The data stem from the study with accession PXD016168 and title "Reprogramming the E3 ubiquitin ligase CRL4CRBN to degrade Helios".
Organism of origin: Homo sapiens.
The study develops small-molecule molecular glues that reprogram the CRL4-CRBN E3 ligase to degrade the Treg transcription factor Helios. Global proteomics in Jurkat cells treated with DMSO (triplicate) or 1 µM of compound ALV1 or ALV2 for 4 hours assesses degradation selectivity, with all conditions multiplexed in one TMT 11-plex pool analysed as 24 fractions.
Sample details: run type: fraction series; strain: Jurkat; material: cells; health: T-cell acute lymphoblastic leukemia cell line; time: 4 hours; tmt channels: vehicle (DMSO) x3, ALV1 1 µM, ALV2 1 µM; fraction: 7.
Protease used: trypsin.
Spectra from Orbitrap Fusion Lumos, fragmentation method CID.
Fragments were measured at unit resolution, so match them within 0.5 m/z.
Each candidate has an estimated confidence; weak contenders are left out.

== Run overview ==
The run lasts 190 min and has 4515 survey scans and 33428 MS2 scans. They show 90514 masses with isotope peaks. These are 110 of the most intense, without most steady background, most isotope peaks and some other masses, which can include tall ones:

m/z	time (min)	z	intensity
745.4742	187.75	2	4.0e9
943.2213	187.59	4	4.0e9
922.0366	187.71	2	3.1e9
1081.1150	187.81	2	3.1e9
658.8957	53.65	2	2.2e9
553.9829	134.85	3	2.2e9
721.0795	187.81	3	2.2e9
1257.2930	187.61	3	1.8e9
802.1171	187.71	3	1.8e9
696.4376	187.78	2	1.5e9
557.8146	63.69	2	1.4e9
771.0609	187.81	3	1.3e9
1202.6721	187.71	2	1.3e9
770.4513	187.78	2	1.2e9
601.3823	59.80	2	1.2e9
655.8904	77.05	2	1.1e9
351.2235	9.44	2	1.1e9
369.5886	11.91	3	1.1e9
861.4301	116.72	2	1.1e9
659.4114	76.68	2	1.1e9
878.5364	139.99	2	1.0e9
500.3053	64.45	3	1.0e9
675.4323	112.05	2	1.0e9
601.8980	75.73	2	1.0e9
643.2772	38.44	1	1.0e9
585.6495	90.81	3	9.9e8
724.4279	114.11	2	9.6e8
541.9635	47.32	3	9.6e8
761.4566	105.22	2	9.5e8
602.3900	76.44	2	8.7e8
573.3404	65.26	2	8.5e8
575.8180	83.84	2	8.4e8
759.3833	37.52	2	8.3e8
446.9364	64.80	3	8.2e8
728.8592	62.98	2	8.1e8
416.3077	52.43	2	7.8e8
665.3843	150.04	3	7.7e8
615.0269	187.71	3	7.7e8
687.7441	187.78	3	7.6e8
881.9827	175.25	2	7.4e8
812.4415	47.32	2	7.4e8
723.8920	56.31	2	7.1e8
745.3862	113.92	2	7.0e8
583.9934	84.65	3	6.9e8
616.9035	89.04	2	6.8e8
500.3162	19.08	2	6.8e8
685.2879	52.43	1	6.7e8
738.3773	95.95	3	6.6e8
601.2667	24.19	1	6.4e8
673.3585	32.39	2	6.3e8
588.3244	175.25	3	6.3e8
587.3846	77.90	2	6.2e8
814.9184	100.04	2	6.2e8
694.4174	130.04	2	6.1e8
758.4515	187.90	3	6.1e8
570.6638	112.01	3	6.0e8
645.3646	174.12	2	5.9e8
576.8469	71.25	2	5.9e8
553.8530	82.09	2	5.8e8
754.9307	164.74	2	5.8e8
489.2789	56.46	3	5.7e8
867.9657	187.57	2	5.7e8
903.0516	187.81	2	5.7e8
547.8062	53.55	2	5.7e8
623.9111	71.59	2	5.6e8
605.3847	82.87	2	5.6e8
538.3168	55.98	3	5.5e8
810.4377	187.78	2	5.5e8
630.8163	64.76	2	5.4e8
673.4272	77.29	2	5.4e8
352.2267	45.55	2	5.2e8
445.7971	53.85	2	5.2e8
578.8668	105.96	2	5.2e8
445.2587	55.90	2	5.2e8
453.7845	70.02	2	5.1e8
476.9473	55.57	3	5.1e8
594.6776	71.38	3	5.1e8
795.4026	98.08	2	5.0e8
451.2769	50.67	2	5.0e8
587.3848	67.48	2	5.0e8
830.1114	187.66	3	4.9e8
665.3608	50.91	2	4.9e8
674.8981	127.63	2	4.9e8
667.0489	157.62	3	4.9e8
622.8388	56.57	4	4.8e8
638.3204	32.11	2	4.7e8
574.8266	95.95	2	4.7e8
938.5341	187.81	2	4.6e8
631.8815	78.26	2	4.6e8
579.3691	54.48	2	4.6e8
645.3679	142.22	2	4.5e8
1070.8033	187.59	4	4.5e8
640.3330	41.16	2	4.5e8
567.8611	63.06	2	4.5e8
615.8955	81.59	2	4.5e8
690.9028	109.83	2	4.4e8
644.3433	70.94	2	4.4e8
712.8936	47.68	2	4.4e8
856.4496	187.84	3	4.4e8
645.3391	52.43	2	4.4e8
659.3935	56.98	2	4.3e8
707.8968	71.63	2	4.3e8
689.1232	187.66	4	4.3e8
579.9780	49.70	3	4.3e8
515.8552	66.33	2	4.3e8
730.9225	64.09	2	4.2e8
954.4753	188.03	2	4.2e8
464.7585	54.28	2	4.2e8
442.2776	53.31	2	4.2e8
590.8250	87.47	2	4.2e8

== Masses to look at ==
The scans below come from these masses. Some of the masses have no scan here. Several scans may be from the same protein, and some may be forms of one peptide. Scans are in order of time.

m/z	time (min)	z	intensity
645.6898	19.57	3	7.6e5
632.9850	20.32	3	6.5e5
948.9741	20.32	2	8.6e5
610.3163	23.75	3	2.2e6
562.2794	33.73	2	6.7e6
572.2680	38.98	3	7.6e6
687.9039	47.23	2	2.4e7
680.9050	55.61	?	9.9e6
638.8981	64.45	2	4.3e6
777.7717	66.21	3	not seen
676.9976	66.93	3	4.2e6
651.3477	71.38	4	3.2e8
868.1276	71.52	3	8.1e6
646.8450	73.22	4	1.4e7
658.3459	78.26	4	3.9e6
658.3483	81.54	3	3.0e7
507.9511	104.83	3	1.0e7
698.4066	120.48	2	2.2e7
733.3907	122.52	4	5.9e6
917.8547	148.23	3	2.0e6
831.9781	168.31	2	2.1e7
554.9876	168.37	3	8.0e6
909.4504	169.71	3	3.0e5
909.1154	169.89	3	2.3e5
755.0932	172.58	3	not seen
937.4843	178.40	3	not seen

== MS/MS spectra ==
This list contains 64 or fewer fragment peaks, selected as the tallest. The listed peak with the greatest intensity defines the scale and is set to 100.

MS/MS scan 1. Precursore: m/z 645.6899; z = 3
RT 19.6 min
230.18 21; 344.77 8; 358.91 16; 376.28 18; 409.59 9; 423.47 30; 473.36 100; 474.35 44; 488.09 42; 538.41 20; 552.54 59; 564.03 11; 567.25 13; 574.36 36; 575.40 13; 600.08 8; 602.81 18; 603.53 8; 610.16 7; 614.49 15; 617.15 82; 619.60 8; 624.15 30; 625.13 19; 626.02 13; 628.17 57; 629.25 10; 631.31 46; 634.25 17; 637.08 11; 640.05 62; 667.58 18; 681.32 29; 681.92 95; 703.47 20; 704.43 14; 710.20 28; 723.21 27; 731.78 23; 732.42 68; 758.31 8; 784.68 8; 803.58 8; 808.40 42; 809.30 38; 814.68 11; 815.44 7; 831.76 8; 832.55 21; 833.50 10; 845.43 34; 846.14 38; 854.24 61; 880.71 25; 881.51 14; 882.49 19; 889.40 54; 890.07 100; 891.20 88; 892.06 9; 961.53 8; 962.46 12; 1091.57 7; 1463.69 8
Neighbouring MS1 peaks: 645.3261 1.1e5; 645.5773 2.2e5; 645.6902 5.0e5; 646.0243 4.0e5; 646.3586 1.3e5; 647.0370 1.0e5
Proposed peptides:
* (+229.16)-K(+229.16)EEEEEETPK(+229.16) (0.99)
Interpreted peaks:
b2^2 358.91
y1 376.28
b3^2 423.47
y2 473.36
y2 isotope 474.35
b4^2 488.09
b5^2 552.54
y3 574.36
y3 isotope 575.40
y8^2 610.16
b6^2 617.15
p-H2O^3 640.05
b7^2 681.32
y4 703.47
b8^2 731.78
y5 832.55
y5 isotope 833.50
b3 845.43
y6 961.53

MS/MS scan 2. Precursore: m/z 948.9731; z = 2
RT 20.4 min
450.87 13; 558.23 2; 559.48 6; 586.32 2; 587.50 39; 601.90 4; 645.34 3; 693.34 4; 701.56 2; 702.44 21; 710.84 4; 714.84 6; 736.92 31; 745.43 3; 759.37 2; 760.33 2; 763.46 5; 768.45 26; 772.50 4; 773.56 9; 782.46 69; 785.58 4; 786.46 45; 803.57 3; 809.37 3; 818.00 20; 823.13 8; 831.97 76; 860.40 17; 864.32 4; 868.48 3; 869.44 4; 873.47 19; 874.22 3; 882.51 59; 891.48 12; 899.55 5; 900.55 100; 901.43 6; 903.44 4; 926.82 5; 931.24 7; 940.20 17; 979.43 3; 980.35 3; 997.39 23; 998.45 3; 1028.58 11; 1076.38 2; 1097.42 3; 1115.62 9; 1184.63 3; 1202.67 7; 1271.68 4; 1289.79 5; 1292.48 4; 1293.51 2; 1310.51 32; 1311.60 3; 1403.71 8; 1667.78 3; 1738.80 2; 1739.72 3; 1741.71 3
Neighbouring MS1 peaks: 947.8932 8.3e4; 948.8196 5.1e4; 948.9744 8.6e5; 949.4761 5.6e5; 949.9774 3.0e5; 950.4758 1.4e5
Proposed peptides:
* (+229.16)-K(+229.16)PTDGASSSNC(+57.02)VTD (0.99)
Interpreted peaks:
a1 559.48
b1 587.50
b10^2 702.44
b3-NH3 768.45
b11-H2O^2 773.56
y7 or b11^2 782.46
b3 785.58
b12^2 831.97
y8 869.44
b13-H2O^2 873.47
b4-H2O or b13^2 882.51
b4 900.55
b4 isotope 901.43
p-H2O^2 940.20
y10-H2O 979.43
y10-NH3 980.35
y10 997.39
y10 isotope 998.45
b6 1028.58
b7 1115.62
b8-H2O 1184.63
b8 1202.67
b9-H2O 1271.68
b9 1289.79
y13-H2O 1292.48
y13 1310.51
y13 isotope 1311.60
b10 1403.71

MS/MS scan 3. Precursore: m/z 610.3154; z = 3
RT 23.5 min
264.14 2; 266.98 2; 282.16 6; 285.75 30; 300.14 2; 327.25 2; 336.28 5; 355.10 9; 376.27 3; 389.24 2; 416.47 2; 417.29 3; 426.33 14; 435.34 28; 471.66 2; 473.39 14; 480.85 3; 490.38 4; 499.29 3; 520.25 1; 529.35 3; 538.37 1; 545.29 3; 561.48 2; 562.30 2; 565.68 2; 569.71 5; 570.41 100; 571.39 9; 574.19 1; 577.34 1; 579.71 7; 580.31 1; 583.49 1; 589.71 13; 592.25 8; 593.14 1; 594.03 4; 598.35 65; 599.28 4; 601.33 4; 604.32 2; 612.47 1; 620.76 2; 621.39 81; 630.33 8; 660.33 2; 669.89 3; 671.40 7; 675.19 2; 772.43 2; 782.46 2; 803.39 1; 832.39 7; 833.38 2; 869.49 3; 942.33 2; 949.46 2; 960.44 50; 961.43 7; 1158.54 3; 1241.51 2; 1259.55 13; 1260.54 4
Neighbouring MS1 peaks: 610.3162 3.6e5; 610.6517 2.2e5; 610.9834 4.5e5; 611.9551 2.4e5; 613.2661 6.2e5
Proposed peptides:
* (+229.16)-EGEDGDQPTTPPK(+229.16) (0.99)
Interpreted peaks:
y3^2 285.75
y4^2 336.28
y1 376.27
y6-H2O^2 426.33
y6^2 435.34
y2 473.39
b7^2 480.85
y7-H2O^2 490.38
y7^2 499.29
b8^2 529.35
b3 545.29
y3 570.41
y3 isotope 571.39
b9^2 579.71
p-H2O^3 604.32
b10-H2O^2 621.39
b10^2 630.33
b4 660.33
b11-H2O^2 669.89
y4 671.40
b6 832.39
b6 isotope 833.38
y6 869.49
b7 960.44
b7 isotope 961.43
b9 1158.54
b10 1259.55
b10 isotope 1260.54

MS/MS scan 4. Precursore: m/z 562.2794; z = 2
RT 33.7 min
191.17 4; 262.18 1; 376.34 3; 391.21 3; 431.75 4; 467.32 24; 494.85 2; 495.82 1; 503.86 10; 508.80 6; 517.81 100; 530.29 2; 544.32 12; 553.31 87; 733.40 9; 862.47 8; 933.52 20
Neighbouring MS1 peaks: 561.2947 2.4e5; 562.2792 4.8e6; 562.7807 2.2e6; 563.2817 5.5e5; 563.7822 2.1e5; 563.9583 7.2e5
Proposed peptides:
* (+229.16)-EC(+57.02)TIEATA (0.99)
Interpreted peaks:
y2 191.17
y3 262.18
y4 391.21
p-H2O^2 553.31
b4 733.40
b5 862.47
b6 933.52

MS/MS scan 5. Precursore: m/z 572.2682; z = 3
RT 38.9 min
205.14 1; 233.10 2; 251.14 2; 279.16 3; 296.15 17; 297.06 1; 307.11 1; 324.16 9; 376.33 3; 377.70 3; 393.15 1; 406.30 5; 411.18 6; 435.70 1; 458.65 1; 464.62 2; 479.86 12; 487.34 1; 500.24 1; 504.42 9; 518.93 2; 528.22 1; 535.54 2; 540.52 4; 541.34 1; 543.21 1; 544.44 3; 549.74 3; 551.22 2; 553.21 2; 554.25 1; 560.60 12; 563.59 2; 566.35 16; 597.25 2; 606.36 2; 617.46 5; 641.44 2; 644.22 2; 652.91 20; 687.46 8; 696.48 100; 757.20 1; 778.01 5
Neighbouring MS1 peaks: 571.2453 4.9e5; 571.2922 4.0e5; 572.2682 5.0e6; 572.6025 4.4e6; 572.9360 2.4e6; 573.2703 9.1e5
Proposed peptides:
* C(+57.02)YSC(+57.02)GEFGHIQK(+229.16) (0.99)
Interpreted peaks:
a2 296.15
b2 324.16
y1 376.33
y4^2 377.70
y5^2 406.30
b3 411.18
y10^3 464.62
y6^2 479.86
y2 504.42
y7^2 544.44
b9^2 549.74
p-H2O^3 566.35
y3 617.46
y9^2 652.91
y10-H2O^2 687.46
y10^2 696.48
y11^2 778.01

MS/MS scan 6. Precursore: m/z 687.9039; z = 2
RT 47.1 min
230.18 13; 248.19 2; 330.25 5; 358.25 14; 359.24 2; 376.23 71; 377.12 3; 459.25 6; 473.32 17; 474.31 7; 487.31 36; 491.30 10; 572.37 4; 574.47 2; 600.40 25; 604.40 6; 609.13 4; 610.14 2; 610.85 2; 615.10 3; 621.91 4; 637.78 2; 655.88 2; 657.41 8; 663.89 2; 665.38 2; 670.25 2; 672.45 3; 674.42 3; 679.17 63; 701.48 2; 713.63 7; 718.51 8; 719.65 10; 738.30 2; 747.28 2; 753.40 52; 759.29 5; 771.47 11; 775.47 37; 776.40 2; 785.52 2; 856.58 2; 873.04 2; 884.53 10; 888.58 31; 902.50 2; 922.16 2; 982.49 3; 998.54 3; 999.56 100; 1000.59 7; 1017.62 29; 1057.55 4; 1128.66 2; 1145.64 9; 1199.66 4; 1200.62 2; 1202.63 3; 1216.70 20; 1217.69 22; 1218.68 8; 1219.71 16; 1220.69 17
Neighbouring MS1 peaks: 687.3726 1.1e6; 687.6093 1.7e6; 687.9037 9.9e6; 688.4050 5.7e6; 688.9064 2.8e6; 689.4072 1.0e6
Proposed peptides:
* (+229.16)-QEIGNLDK(+229.16) (0.99)
Interpreted peaks:
a1 330.25
b1 358.25
y1 376.23
y1 isotope 377.12
a2 459.25
y2-H2O 473.32
b2 487.31
y2 491.30
a3 572.37
b3 600.40
y3 604.40
b4 657.41
p-H2O^2 679.17
y4-NH3 701.48
y4 718.51
b5-H2O 753.40
b5 771.47
y5 775.47
y5 isotope 776.40
a6 856.58
b6 884.53
y6 888.58
b7-NH3 982.49
b7 999.56
y7 1017.62

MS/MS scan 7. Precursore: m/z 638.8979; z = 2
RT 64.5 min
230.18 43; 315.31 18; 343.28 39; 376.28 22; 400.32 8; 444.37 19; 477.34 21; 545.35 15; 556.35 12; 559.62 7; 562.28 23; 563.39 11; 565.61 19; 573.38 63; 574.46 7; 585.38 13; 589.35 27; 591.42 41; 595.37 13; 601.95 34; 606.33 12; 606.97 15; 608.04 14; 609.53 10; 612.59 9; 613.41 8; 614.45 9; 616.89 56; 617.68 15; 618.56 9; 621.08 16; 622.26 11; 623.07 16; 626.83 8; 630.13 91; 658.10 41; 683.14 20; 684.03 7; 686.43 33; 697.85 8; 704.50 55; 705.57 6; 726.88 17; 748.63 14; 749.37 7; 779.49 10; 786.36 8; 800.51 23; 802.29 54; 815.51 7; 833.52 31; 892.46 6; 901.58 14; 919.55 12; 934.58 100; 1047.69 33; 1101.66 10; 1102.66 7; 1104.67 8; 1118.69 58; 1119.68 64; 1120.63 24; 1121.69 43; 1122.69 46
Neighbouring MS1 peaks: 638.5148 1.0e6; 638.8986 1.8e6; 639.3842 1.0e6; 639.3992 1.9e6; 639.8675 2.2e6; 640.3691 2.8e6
Proposed peptides:
* (+229.16)-LTELNTK(+229.16) (0.99)
Interpreted peaks:
a1 315.31
b1 343.28
y1 376.28
b2 444.37
y2 477.34
a3 545.35
b3-NH3 556.35
b3 573.38
y3 591.42
p-H2O^2 630.13
b4 686.43
y4 704.50
y4 isotope 705.57
b5 800.51
y5-H2O 815.51
y5 833.52
b6 901.58
y6 934.58

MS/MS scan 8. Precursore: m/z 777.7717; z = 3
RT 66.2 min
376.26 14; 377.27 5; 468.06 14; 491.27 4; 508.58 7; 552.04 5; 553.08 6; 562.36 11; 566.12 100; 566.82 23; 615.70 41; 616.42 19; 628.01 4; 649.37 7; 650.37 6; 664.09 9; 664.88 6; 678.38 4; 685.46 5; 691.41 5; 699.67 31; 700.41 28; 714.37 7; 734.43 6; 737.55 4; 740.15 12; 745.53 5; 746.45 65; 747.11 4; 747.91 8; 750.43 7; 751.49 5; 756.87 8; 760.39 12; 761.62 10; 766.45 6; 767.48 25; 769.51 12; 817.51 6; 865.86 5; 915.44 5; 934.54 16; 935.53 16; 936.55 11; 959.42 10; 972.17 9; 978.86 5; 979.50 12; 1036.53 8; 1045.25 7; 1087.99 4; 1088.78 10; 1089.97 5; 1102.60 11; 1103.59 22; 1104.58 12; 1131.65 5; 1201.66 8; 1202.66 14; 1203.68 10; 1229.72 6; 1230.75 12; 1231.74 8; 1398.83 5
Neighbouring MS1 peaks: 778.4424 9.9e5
Proposed peptides:
* (+229.16)-ADK(+229.16)IEDVPAPSTSADK(+229.16) (0.99)
Interpreted peaks:
y1 376.26
y1 isotope 377.27
y7^2 468.06
y2 491.27
y9^2 552.04
y3 562.36
b6^2 566.12
b7^2 615.70
y4 649.37
b8^2 664.09
b9^2 699.67
a3 745.53
b10^2 747.91
y5 750.43
y7 934.54
b15^2 978.86
y9 1102.60
y10 1201.66
b7 1229.72

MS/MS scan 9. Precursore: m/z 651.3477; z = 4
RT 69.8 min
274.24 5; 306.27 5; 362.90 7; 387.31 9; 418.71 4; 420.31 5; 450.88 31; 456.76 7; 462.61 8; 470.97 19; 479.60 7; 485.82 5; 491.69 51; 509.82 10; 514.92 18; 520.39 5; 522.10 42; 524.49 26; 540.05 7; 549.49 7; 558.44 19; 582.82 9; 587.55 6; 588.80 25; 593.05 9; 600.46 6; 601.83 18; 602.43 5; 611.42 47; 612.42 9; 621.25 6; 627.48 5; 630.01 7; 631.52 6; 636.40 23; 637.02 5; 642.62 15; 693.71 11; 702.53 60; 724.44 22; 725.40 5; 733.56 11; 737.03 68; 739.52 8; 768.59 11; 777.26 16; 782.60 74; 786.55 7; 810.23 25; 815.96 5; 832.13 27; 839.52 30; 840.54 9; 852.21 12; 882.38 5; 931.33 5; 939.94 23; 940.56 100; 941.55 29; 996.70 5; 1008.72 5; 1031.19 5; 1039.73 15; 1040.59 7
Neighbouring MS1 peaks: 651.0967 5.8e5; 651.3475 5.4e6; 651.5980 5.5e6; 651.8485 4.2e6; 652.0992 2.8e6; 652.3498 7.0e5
Compared with scan 2, the neutral mass is about 705.43 Da heavier. Recurring here: scan 2's b1, b10^2 and b12^2.
Proposed peptides:
* (+229.16)-K(+229.16)PTDGASSSNC(+57.02)VTDISHLVR (0.99)
Interpreted peaks:
y2 274.24
y5^2 306.27
y6^2 362.90
y3 387.31
y7^2 420.31
b4^2 450.88
y8^2 470.97
b6^2 514.92
y9^2 520.39
y4 524.49
b7^2 558.44
b1 587.55
y10^2 600.46
b8^2 601.83
y5 611.42
y5 isotope 612.42
b10^2 702.53
y6 724.44
y6 isotope 725.40
b3-NH3 768.59
b18^3 777.26
b11^2 782.60
b19^3 810.23
b12^2 832.13
y7 839.52
y7 isotope 840.54
y16^2 852.21
b14^2 939.94
y8 940.56
y8 isotope 941.55
b15^2 996.70
y19^2 1008.72
y9 1039.73
y9 isotope 1040.59

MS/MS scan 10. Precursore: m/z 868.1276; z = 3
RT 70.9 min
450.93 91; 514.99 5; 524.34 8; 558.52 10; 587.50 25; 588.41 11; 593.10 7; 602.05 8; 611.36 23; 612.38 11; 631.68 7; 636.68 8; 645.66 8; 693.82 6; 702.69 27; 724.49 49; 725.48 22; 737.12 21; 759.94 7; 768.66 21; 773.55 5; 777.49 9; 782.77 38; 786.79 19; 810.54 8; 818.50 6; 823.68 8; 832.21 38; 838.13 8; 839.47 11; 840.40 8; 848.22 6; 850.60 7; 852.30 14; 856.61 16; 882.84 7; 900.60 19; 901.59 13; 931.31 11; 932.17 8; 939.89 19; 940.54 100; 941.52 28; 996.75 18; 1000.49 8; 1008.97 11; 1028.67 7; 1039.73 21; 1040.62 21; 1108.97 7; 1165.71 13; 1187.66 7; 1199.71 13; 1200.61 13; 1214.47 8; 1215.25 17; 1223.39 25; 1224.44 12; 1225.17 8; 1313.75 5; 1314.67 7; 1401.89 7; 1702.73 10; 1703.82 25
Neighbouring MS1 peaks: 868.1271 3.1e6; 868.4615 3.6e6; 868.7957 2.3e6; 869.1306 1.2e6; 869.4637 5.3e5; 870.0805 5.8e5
Same neutral mass as scan 9, at another charge. Shared peaks include scan 9's y4, y5, y6, y7, y8, y9, y16^2 and y19^2.
Proposed peptides:
* (+229.16)-K(+229.16)PTDGASSSNC(+57.02)VTDISHLVR (0.99)
Interpreted peaks:
b4^2 450.93
b6^2 514.99
y4 524.34
b7^2 558.52
b1 587.50
b1 isotope 588.41
b8^2 602.05
y5 611.36
y5 isotope 612.38
b9^2 645.66
b10^2 702.69
y6 724.49
y6 isotope 725.48
b11-H2O^2 773.55
b18^3 777.49
b11^2 782.77
b12^2 832.21
y7 839.47
y16^2 852.30
b4 900.60
b4 isotope 901.59
b14^2 939.89
y8 940.54
y8 isotope 941.52
b15^2 996.75
y19^2 1008.97
b6 1028.67
y9 1039.73
y10 1199.71
y11 1313.75
y16 1702.73

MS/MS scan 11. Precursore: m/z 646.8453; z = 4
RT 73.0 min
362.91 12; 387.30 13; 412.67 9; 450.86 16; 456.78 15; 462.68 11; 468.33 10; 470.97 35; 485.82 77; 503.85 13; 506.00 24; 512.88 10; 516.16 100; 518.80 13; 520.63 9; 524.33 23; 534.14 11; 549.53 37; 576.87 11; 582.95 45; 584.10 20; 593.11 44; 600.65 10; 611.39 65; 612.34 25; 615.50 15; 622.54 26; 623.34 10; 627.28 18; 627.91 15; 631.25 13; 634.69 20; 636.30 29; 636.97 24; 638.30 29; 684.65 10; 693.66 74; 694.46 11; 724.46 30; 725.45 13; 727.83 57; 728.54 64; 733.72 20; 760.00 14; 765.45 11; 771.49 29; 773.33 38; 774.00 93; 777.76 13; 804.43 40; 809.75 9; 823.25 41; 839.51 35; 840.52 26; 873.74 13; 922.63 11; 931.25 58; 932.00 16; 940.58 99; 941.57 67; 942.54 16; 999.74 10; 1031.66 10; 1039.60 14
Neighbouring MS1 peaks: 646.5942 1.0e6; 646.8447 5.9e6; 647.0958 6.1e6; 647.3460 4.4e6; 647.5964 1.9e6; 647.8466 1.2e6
Proposed peptides:
* (+229.16)-K(+229.16)PTDGAS(-18.01)SSNC(+57.02)VTDISHLVR (0.50)
* (+229.16)-K(+229.16)PTD(-18.01)GASSSNC(+57.02)VTDISHLVR (0.10)
* (+229.16)-K(+229.16)PT(-18.01)DGASSSNC(+57.02)VTDISHLVR (0.10)
* (+229.16)-K(+229.16)PTDGASS(-18.01)SNC(+57.02)VTDISHLVR (0.05)
Too few site-determining ions to place the modification firmly.
Interpreted peaks, taking the likeliest candidate:
y6^2 362.91
y3 387.30
b4^2 450.86
y8^2 470.97
y4 524.33
b7^2 549.53
b8^2 593.11
y10^2 or y17^3 600.65
y5 611.39
y5 isotope 612.34
b2 or b10-H2O^2 684.65
b10^2 693.66
y6 724.46
y6 isotope 725.45
b11^2 773.33
b19^3 804.43
b12^2 823.25
y7 839.51
b13^2 873.74
b14^2 931.25
y8 940.58
y8 isotope 941.57
y19^2 999.74
y9 1039.60

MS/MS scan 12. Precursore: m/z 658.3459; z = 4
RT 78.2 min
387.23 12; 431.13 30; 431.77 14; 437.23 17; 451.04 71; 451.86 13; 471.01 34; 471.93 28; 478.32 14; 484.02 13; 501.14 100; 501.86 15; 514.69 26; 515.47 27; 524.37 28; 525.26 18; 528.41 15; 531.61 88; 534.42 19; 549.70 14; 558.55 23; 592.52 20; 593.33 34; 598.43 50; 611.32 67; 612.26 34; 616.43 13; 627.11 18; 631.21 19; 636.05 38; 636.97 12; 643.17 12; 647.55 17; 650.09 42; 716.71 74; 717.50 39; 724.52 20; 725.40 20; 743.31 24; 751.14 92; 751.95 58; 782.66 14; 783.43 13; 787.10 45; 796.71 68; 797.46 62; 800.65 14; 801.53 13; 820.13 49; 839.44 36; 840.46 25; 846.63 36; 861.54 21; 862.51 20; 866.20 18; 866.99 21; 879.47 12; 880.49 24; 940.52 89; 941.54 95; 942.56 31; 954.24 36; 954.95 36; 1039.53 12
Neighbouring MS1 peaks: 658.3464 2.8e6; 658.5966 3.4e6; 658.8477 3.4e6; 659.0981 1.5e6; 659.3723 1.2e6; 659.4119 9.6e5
Proposed peptides:
* (+229.16)-K(+229.16)PTDGASS(+27.99)SNC(+57.02)VTDISHLVR (0.40)
* (+229.16)-K(+229.16)PTDGASSS(+27.99)NC(+57.02)VTDISHLVR (0.40)
* (+229.16)-K(+229.16)PTDGAS(+27.99)SSNC(+57.02)VTDISHLVR (0.10)
Too few site-determining ions to place the modification firmly.
Interpreted peaks, taking the likeliest candidate:
y3 387.23
b4^2 451.04
y4 524.37
b7^2 or y15^3 558.55
y5 611.32
y5 isotope 612.26
b10^2 716.71
y6 724.52
b11^2 796.71
y7 839.44
y7 isotope 840.46
y16^2 866.20
y8 940.52
b14^2 954.24
y9 1039.53

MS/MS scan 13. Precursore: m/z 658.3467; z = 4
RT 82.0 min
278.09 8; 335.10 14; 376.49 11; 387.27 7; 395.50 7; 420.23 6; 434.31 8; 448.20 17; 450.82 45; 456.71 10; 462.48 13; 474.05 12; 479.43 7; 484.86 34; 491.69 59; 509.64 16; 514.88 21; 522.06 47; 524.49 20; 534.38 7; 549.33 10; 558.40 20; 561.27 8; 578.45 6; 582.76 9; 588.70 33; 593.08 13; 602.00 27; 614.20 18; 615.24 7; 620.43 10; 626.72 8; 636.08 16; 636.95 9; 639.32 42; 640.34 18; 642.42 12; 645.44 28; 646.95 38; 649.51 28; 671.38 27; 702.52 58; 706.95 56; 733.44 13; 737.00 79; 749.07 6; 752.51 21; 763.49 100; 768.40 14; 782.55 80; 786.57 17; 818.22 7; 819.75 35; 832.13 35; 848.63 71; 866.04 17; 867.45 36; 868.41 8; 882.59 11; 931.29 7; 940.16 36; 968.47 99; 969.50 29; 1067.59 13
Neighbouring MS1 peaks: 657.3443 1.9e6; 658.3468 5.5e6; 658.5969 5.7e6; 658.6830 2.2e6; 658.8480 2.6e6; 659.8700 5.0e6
Compared with scan 9, this peptide measures about 28.00 Da heavier. The peaks in common include that scan's b7^2, b8^2, b10^2, b11^2, b12^2, b14^2, y3 and y4. Moved by the same mass, divided by the ion's charge: that scan's b18^3 to 786.57, b19^3 to 819.75, y5 to 639.32, y6 to 752.51, y7 to 867.45.
Proposed peptides:
* (+229.16)-K(+229.16)PTDGASSSNC(+57.02)VTDIS(+27.99)HLVR (0.90)
Interpreted peaks:
y3 387.27
y7^2 434.31
y11^3 448.20
b4^2 450.82
b5^2 479.43
y8^2 484.86
b6^2 514.88
y4 524.49
y9^2 534.38
b7^2 558.40
b8^2 602.00
y10^2 614.20
y5 639.32
y5 isotope 640.34
b9^2 645.44
y11^2 671.38
b10^2 702.52
y6 752.51
b3-NH3 768.40
b11^2 782.55
b18^3 786.57
b19^3 819.75
b12^2 832.13
y16^2 866.04
y7 867.45
y7 isotope 868.41
b13^2 or b4-H2O 882.59
b14^2 940.16
y8 968.47
y8 isotope 969.50
y9 1067.59

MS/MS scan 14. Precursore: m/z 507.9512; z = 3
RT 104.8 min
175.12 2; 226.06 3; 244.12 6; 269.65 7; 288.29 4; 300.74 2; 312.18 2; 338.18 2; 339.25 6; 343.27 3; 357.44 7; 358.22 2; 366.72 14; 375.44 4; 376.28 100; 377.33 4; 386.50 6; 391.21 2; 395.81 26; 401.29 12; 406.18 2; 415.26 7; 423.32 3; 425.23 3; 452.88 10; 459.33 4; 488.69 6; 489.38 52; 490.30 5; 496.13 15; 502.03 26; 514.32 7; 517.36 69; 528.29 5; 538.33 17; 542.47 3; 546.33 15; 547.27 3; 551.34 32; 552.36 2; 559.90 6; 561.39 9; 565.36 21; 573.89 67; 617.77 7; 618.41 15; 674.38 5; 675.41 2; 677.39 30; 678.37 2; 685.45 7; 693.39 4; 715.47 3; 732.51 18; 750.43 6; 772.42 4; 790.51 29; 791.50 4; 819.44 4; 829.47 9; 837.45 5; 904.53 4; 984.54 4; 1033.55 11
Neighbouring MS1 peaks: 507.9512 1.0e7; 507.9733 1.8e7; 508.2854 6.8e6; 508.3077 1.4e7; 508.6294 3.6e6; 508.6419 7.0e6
Proposed peptides:
* (+229.16)-SAASFGSFHLIR (0.99)
Interpreted peaks:
y1 175.12
y2 288.29
y5^2 343.27
b6-H2O^2 366.72
y3 401.29
y7^2 415.26
b3 459.33
y8^2 488.69
p-H2O^3 502.03
b4-H2O 528.29
y4 538.33
b4 546.33
b4 isotope 547.27
b9^2 561.39
b10^2 617.77
b11^2 674.38
y5 685.45
b5 693.39
b6-H2O 732.51
b6 750.43
y6 772.42
b7-H2O 819.44
y7 829.47
b7 837.45
b8 984.54

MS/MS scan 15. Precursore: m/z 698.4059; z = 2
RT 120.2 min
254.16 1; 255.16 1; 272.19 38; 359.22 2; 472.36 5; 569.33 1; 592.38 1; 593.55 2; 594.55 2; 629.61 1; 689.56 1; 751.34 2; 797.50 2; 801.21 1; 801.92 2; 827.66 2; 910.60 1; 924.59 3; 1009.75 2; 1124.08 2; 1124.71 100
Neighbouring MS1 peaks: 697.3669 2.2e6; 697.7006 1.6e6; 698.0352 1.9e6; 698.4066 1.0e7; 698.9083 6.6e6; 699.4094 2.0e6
Proposed peptides:
* (+229.16)-EIPEVLVDPR (0.99)
Interpreted peaks:
y2 272.19
b1 359.22
b2 472.36
b5 797.50
b6 910.60
y8 924.59
b8 1124.71

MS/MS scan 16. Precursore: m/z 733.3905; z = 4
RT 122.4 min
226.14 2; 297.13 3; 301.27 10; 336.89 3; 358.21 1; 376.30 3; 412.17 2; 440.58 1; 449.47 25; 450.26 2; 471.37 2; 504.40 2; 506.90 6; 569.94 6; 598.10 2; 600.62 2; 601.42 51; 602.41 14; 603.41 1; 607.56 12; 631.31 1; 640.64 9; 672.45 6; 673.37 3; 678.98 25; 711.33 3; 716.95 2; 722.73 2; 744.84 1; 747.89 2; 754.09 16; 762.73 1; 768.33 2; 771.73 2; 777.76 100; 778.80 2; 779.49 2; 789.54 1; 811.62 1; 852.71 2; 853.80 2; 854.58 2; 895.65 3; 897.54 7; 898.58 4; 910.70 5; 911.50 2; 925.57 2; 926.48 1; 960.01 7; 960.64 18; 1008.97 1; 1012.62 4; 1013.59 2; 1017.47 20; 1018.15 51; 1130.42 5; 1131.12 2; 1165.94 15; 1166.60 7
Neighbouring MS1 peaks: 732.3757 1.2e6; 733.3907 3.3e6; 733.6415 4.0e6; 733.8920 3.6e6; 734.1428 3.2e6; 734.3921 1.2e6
Proposed peptides:
* (+229.16)-QLHC(+57.02)C(+57.02)HLASLQELVDPQAPQK(+229.16) (0.99)
Interpreted peaks:
y3^2 301.27
y4^2 336.89
y1 376.30
y6^2 449.47
b2 471.37
y2 504.40
y7^2 506.90
y3 601.42
y3 isotope 602.41
b13^3 607.56
b14^3 640.64
y4 672.45
y4 isotope 673.37
b15^3 678.98
b17^3 754.09
b4 768.33
b18^3 777.76
y6 897.54
y6 isotope 898.58
b14^2 960.01
y7 1012.62
y7 isotope 1013.59
b15^2 1017.47
b17^2 1130.42
b18^2 1165.94

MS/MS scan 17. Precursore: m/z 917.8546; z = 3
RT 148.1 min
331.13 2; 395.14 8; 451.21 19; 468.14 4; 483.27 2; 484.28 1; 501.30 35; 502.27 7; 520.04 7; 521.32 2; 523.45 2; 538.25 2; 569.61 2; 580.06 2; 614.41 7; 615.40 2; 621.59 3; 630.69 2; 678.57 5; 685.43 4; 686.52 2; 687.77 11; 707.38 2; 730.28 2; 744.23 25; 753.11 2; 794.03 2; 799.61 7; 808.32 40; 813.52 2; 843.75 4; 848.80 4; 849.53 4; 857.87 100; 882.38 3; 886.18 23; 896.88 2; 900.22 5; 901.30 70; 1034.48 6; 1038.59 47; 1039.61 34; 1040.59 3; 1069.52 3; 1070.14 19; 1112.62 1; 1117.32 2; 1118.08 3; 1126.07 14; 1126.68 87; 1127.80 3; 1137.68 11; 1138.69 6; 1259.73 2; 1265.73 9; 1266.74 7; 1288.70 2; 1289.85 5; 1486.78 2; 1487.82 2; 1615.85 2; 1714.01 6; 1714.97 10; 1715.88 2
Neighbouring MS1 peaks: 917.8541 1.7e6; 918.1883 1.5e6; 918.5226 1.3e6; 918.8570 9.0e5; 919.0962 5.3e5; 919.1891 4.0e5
Proposed peptides:
* (+229.16)-PGHVSPLQLTNIQVPQQALPTQR (0.99)
Interpreted peaks:
y4 501.30
y4 isotope 502.27
y9^2 520.04
b3 521.32
b9^2 580.06
y5 614.41
y5 isotope 615.40
b11-H2O^2 678.57
y6 685.43
y6 isotope 686.52
b11^2 687.77
b5 707.38
b12^2 744.23
b13^2 808.32
y7 813.52
b14^2 857.87
y9 1038.59
y9 isotope 1039.61
b18^2 1069.52
b19^2 1126.07
y10 1137.68
y10 isotope 1138.69
b10 1259.73
y11 1265.73
y11 isotope 1266.74
b14 1714.01

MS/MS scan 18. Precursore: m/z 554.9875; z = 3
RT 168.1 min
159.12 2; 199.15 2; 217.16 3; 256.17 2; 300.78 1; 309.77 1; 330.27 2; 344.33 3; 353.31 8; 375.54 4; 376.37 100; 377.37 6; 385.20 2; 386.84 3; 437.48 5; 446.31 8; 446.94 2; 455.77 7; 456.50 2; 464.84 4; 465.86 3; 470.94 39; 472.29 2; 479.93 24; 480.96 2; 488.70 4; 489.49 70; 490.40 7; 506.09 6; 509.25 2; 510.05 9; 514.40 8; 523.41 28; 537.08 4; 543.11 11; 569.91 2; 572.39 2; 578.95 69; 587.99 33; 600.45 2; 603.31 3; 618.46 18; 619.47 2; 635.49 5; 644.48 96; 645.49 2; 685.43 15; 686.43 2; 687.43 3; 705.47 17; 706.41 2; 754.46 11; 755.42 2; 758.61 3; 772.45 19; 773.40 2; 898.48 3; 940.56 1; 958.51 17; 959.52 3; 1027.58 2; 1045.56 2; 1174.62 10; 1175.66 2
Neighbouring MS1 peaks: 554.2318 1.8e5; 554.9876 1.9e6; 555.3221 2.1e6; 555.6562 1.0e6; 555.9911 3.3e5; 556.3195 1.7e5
Proposed peptides:
* (+229.16)-NLDLSWSELK(+229.16) (0.99)
Interpreted peaks:
immonium W 159.12
b1 344.33
y4^2 353.31
y1 376.37
y1 isotope 377.37
b5^2 386.84
y5^2 446.31
b6-H2O^2 470.94
b6^2 479.93
y2 489.49
y2 isotope 490.40
b7-H2O^2 514.40
b7^2 523.41
b3 572.39
b8-H2O^2 578.95
b8^2 587.99
y3 618.46
y3 isotope 619.47
b9-H2O^2 635.49
b9^2 644.48
b4 685.43
b4 isotope 686.43
y4-H2O 687.43
y4 705.47
y4 isotope 706.41
b5-H2O 754.46
b5 772.45
b5 isotope 773.40
b6 958.51
b6 isotope 959.52
b7 1045.56
b8 1174.62
b8 isotope 1175.66

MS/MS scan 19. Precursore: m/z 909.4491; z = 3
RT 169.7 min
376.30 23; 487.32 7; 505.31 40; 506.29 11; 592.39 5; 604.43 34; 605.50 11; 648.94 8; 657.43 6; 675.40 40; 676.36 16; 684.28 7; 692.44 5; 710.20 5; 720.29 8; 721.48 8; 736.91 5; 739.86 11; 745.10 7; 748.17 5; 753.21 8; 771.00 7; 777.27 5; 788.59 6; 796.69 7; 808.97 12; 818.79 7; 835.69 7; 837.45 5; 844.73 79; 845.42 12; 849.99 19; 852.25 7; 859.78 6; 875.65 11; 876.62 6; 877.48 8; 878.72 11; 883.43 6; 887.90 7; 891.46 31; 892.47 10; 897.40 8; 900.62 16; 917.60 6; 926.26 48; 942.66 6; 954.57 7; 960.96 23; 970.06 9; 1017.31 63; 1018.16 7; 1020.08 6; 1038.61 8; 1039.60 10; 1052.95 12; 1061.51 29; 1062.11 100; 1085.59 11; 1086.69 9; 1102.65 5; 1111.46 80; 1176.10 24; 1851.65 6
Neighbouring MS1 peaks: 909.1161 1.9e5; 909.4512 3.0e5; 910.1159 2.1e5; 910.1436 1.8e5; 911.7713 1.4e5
Proposed peptides:
* (+229.16)-LDYVSM(+15.99)MC(+57.02)NEQAYSLAVEK(+229.16) with an M+1 precursor (0.45)
* (+229.16)-LDYVSM(+15.99)MC(+57.02)N(+0.98)EQAYSLAVEK(+229.16) (0.30)
* (+229.16)-LDYVSMM(+15.99)C(+57.02)NEQAYSLAVEK(+229.16) with an M+1 precursor (0.10)
* (+229.16)-LDYVSM(+15.99)MC(+57.02)NEQ(+0.98)AYSLAVEK(+229.16) (0.10)
Interpreted peaks, taking the likeliest candidate:
y1 376.30
y2-H2O 487.32
y2 505.31
y2 isotope 506.29
y3 604.43
y3 isotope 605.50
y4-H2O 657.43
y4 675.40
y4 isotope 676.36
a4 692.44
b10^2 745.10
y5 788.59
b11^2 808.97
b12^2 844.73
y6 875.65
y6 isotope 876.62
y13-H2O^2 877.48
b13^2 926.26
b6 954.57
b15-H2O^2 1017.31
y7 1038.61
b16^2 1061.51
b7 1085.59
b7 isotope 1086.69
b17^2 1111.46

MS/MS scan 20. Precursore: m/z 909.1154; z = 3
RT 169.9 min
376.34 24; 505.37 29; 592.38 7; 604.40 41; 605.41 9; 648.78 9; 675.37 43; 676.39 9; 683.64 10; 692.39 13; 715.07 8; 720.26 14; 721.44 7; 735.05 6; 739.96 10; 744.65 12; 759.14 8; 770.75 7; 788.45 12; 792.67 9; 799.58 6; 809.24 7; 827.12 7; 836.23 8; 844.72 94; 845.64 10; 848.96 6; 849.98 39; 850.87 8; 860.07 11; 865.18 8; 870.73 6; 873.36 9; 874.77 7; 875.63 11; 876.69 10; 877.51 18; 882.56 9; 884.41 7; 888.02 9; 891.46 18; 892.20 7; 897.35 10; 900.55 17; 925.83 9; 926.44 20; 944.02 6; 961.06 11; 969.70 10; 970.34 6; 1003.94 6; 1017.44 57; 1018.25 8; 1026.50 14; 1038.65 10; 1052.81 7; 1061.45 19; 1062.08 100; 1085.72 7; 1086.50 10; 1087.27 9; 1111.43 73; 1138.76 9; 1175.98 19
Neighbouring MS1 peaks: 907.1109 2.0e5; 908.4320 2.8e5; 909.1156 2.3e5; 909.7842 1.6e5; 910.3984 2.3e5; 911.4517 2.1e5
Proposed peptides:
* (+229.16)-LDYVSM(+15.99)MC(+57.02)NEQAYSLAVEK(+229.16) (0.55)
* (+229.16)-LDYVSMM(+15.99)C(+57.02)NEQAYSLAVEK(+229.16) (0.45)
Too few site-determining ions to place the modification firmly.
Interpreted peaks, taking the likeliest candidate:
y1 376.34
y2 505.37
y3 604.40
y3 isotope 605.41
y4 675.37
y4 isotope 676.39
b4 720.26
b4 isotope 721.44
y5 788.45
b12^2 844.72
y6 875.63
b13^2 925.83
b14^2 969.70
y7 1038.65
b16^2 1061.45
b7 1085.72
b17^2 1111.43
b18^2 1175.98

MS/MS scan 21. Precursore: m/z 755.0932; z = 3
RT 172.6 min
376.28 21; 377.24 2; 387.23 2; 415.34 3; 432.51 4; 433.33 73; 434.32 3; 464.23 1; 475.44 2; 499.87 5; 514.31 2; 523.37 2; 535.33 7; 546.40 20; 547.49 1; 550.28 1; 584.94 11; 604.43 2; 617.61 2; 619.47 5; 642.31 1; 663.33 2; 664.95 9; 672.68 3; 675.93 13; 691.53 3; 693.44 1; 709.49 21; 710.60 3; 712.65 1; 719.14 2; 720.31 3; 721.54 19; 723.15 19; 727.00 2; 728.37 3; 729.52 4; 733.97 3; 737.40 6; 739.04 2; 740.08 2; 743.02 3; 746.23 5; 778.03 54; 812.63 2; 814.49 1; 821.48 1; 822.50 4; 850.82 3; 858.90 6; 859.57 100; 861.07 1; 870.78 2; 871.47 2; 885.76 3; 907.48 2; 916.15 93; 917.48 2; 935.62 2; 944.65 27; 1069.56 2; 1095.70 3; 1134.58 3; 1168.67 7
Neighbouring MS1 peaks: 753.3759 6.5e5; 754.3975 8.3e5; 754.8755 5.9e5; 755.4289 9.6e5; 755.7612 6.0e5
Proposed peptides:
* (+229.16)-NAVANNNAAVC(+57.02)LLYLGK(+229.16) (0.99)
Interpreted peaks:
y1 376.28
y1 isotope 377.24
a2 387.23
y2 433.33
y2 isotope 434.32
b8^2 499.87
b3 514.31
b9^2 535.33
y3 546.40
y3 isotope 547.49
b10^2 584.94
b11^2 664.95
y4-H2O 691.53
y4 709.49
y4 isotope 710.60
b12^2 721.54
b13^2 778.03
y5 822.50
b14^2 859.57
b15^2 916.15
b16^2 944.65
b9 1069.56
y7 1095.70
b10 1168.67

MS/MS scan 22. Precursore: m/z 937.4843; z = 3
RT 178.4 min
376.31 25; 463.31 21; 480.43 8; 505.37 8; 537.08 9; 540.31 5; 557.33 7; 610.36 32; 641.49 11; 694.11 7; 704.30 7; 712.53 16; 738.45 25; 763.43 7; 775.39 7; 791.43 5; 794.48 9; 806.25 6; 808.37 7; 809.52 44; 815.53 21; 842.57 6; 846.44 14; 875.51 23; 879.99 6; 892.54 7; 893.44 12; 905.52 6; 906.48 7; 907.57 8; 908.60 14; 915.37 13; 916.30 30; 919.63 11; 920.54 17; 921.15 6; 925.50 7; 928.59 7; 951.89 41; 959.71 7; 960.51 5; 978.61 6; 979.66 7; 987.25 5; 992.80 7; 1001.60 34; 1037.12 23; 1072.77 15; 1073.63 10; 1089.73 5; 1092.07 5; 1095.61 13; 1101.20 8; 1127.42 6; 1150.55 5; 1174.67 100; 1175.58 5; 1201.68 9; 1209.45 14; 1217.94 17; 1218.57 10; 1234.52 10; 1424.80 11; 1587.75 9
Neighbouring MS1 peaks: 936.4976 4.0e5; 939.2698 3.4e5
Proposed peptides:
* (+229.16)-QLGLAYGYNSQYDEAVAQFSK(+229.16) (0.99)
Interpreted peaks:
y1 376.31
y2 463.31
y3 610.36
b4 641.49
y10^2 694.11
b5 712.53
y4 738.45
y5-H2O 791.43
b12^2 794.48
y5 809.52
b6 875.51
b14-H2O^2 907.57
y6 908.60
b14^2 916.30
b15^2 951.89
y7 979.66
b16^2 1001.60
b17^2 1037.12
b18-H2O^2 1092.07
b8 1095.61
b18^2 1101.20
b19^2 1174.67
b20^2 or y20-H2O^2 1217.94
b11 1424.80
b12 1587.75

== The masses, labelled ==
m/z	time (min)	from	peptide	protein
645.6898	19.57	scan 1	(+229.16)-K(+229.16)EEEEEETPK(+229.16)	LIG1
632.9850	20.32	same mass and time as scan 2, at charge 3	(+229.16)-K(+229.16)PTDGASSSNC(+57.02)VTD	NASP
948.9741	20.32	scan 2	(+229.16)-K(+229.16)PTDGASSSNC(+57.02)VTD	NASP
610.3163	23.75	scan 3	(+229.16)-EGEDGDQPTTPPK(+229.16)	LIG1
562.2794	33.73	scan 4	(+229.16)-EC(+57.02)TIEATA	CNBP
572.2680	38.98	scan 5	C(+57.02)YSC(+57.02)GEFGHIQK(+229.16)	CNBP
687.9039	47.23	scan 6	(+229.16)-QEIGNLDK(+229.16)	SPTLC2
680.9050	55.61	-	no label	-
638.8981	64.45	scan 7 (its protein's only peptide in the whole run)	(+229.16)-LTELNTK(+229.16)	INTS6L (or a close relative) (rests on one peptide)
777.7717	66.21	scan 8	(+229.16)-ADK(+229.16)IEDVPAPSTSADK(+229.16)	NASP
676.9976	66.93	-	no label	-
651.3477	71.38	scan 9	(+229.16)-K(+229.16)PTDGASSSNC(+57.02)VTDISHLVR	NASP
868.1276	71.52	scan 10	(+229.16)-K(+229.16)PTDGASSSNC(+57.02)VTDISHLVR	NASP
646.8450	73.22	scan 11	(+229.16)-K(+229.16)PTDGAS(-18.01)SSNC(+57.02)VTDISHLVR (only a guess)	NASP, if the peptide is right
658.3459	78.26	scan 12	(+229.16)-K(+229.16)PTDGASS(+27.99)SNC(+57.02)VTDISHLVR (site uncertain)	NASP
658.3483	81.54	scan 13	(+229.16)-K(+229.16)PTDGASSSNC(+57.02)VTDIS(+27.99)HLVR	NASP
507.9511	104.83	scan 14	(+229.16)-SAASFGSFHLIR	RFX1 (or a close relative)
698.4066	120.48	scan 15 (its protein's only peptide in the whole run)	(+229.16)-EIPEVLVDPR	PLK1 (rests on one peptide)
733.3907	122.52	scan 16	(+229.16)-QLHC(+57.02)C(+57.02)HLASLQELVDPQAPQK(+229.16)	WDR4
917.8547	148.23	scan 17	(+229.16)-PGHVSPLQLTNIQVPQQALPTQR	RFX1
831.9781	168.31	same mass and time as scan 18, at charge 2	(+229.16)-NLDLSWSELK(+229.16)	NUP160
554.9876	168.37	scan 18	(+229.16)-NLDLSWSELK(+229.16)	NUP160
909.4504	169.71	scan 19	(+229.16)-LDYVSM(+15.99)MC(+57.02)NEQAYSLAVEK(+229.16) with an M+1 precursor (modification uncertain)	NDUFS2
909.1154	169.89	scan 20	(+229.16)-LDYVSM(+15.99)MC(+57.02)NEQAYSLAVEK(+229.16) (site uncertain)	NDUFS2
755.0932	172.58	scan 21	(+229.16)-NAVANNNAAVC(+57.02)LLYLGK(+229.16)	TRAPPC12
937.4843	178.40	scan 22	(+229.16)-QLGLAYGYNSQYDEAVAQFSK(+229.16)	NASP

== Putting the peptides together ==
- Scans 1 and 3: 2 peptides of DNA ligase 1 (LIG1, P18858). These scans cover residues 152-161 and 174-186 of its 919 residues.
- Scans 2, 8, 9, 10, 12, 13 and 22: 4 peptides of Nuclear autoantigenic sperm protein (NASP, P49321). These scans cover residues 18-33, 589-609 and 698-717 of its 788 residues. Scan 11 may belong here too.
- Scans 4 and 5: 2 peptides of CCHC-type zinc finger nucleic acid binding protein (CNBP, P62633). These scans cover residues 119-130 and 170-177 of its 177 residues.
- Scans 14 and 17: 2 peptides of MHC class II regulatory factor RFX1 (RFX1, P22670). These scans cover residues 155-177 and 868-879 of its 979 residues. 1 of the peptides could also come from a close relative.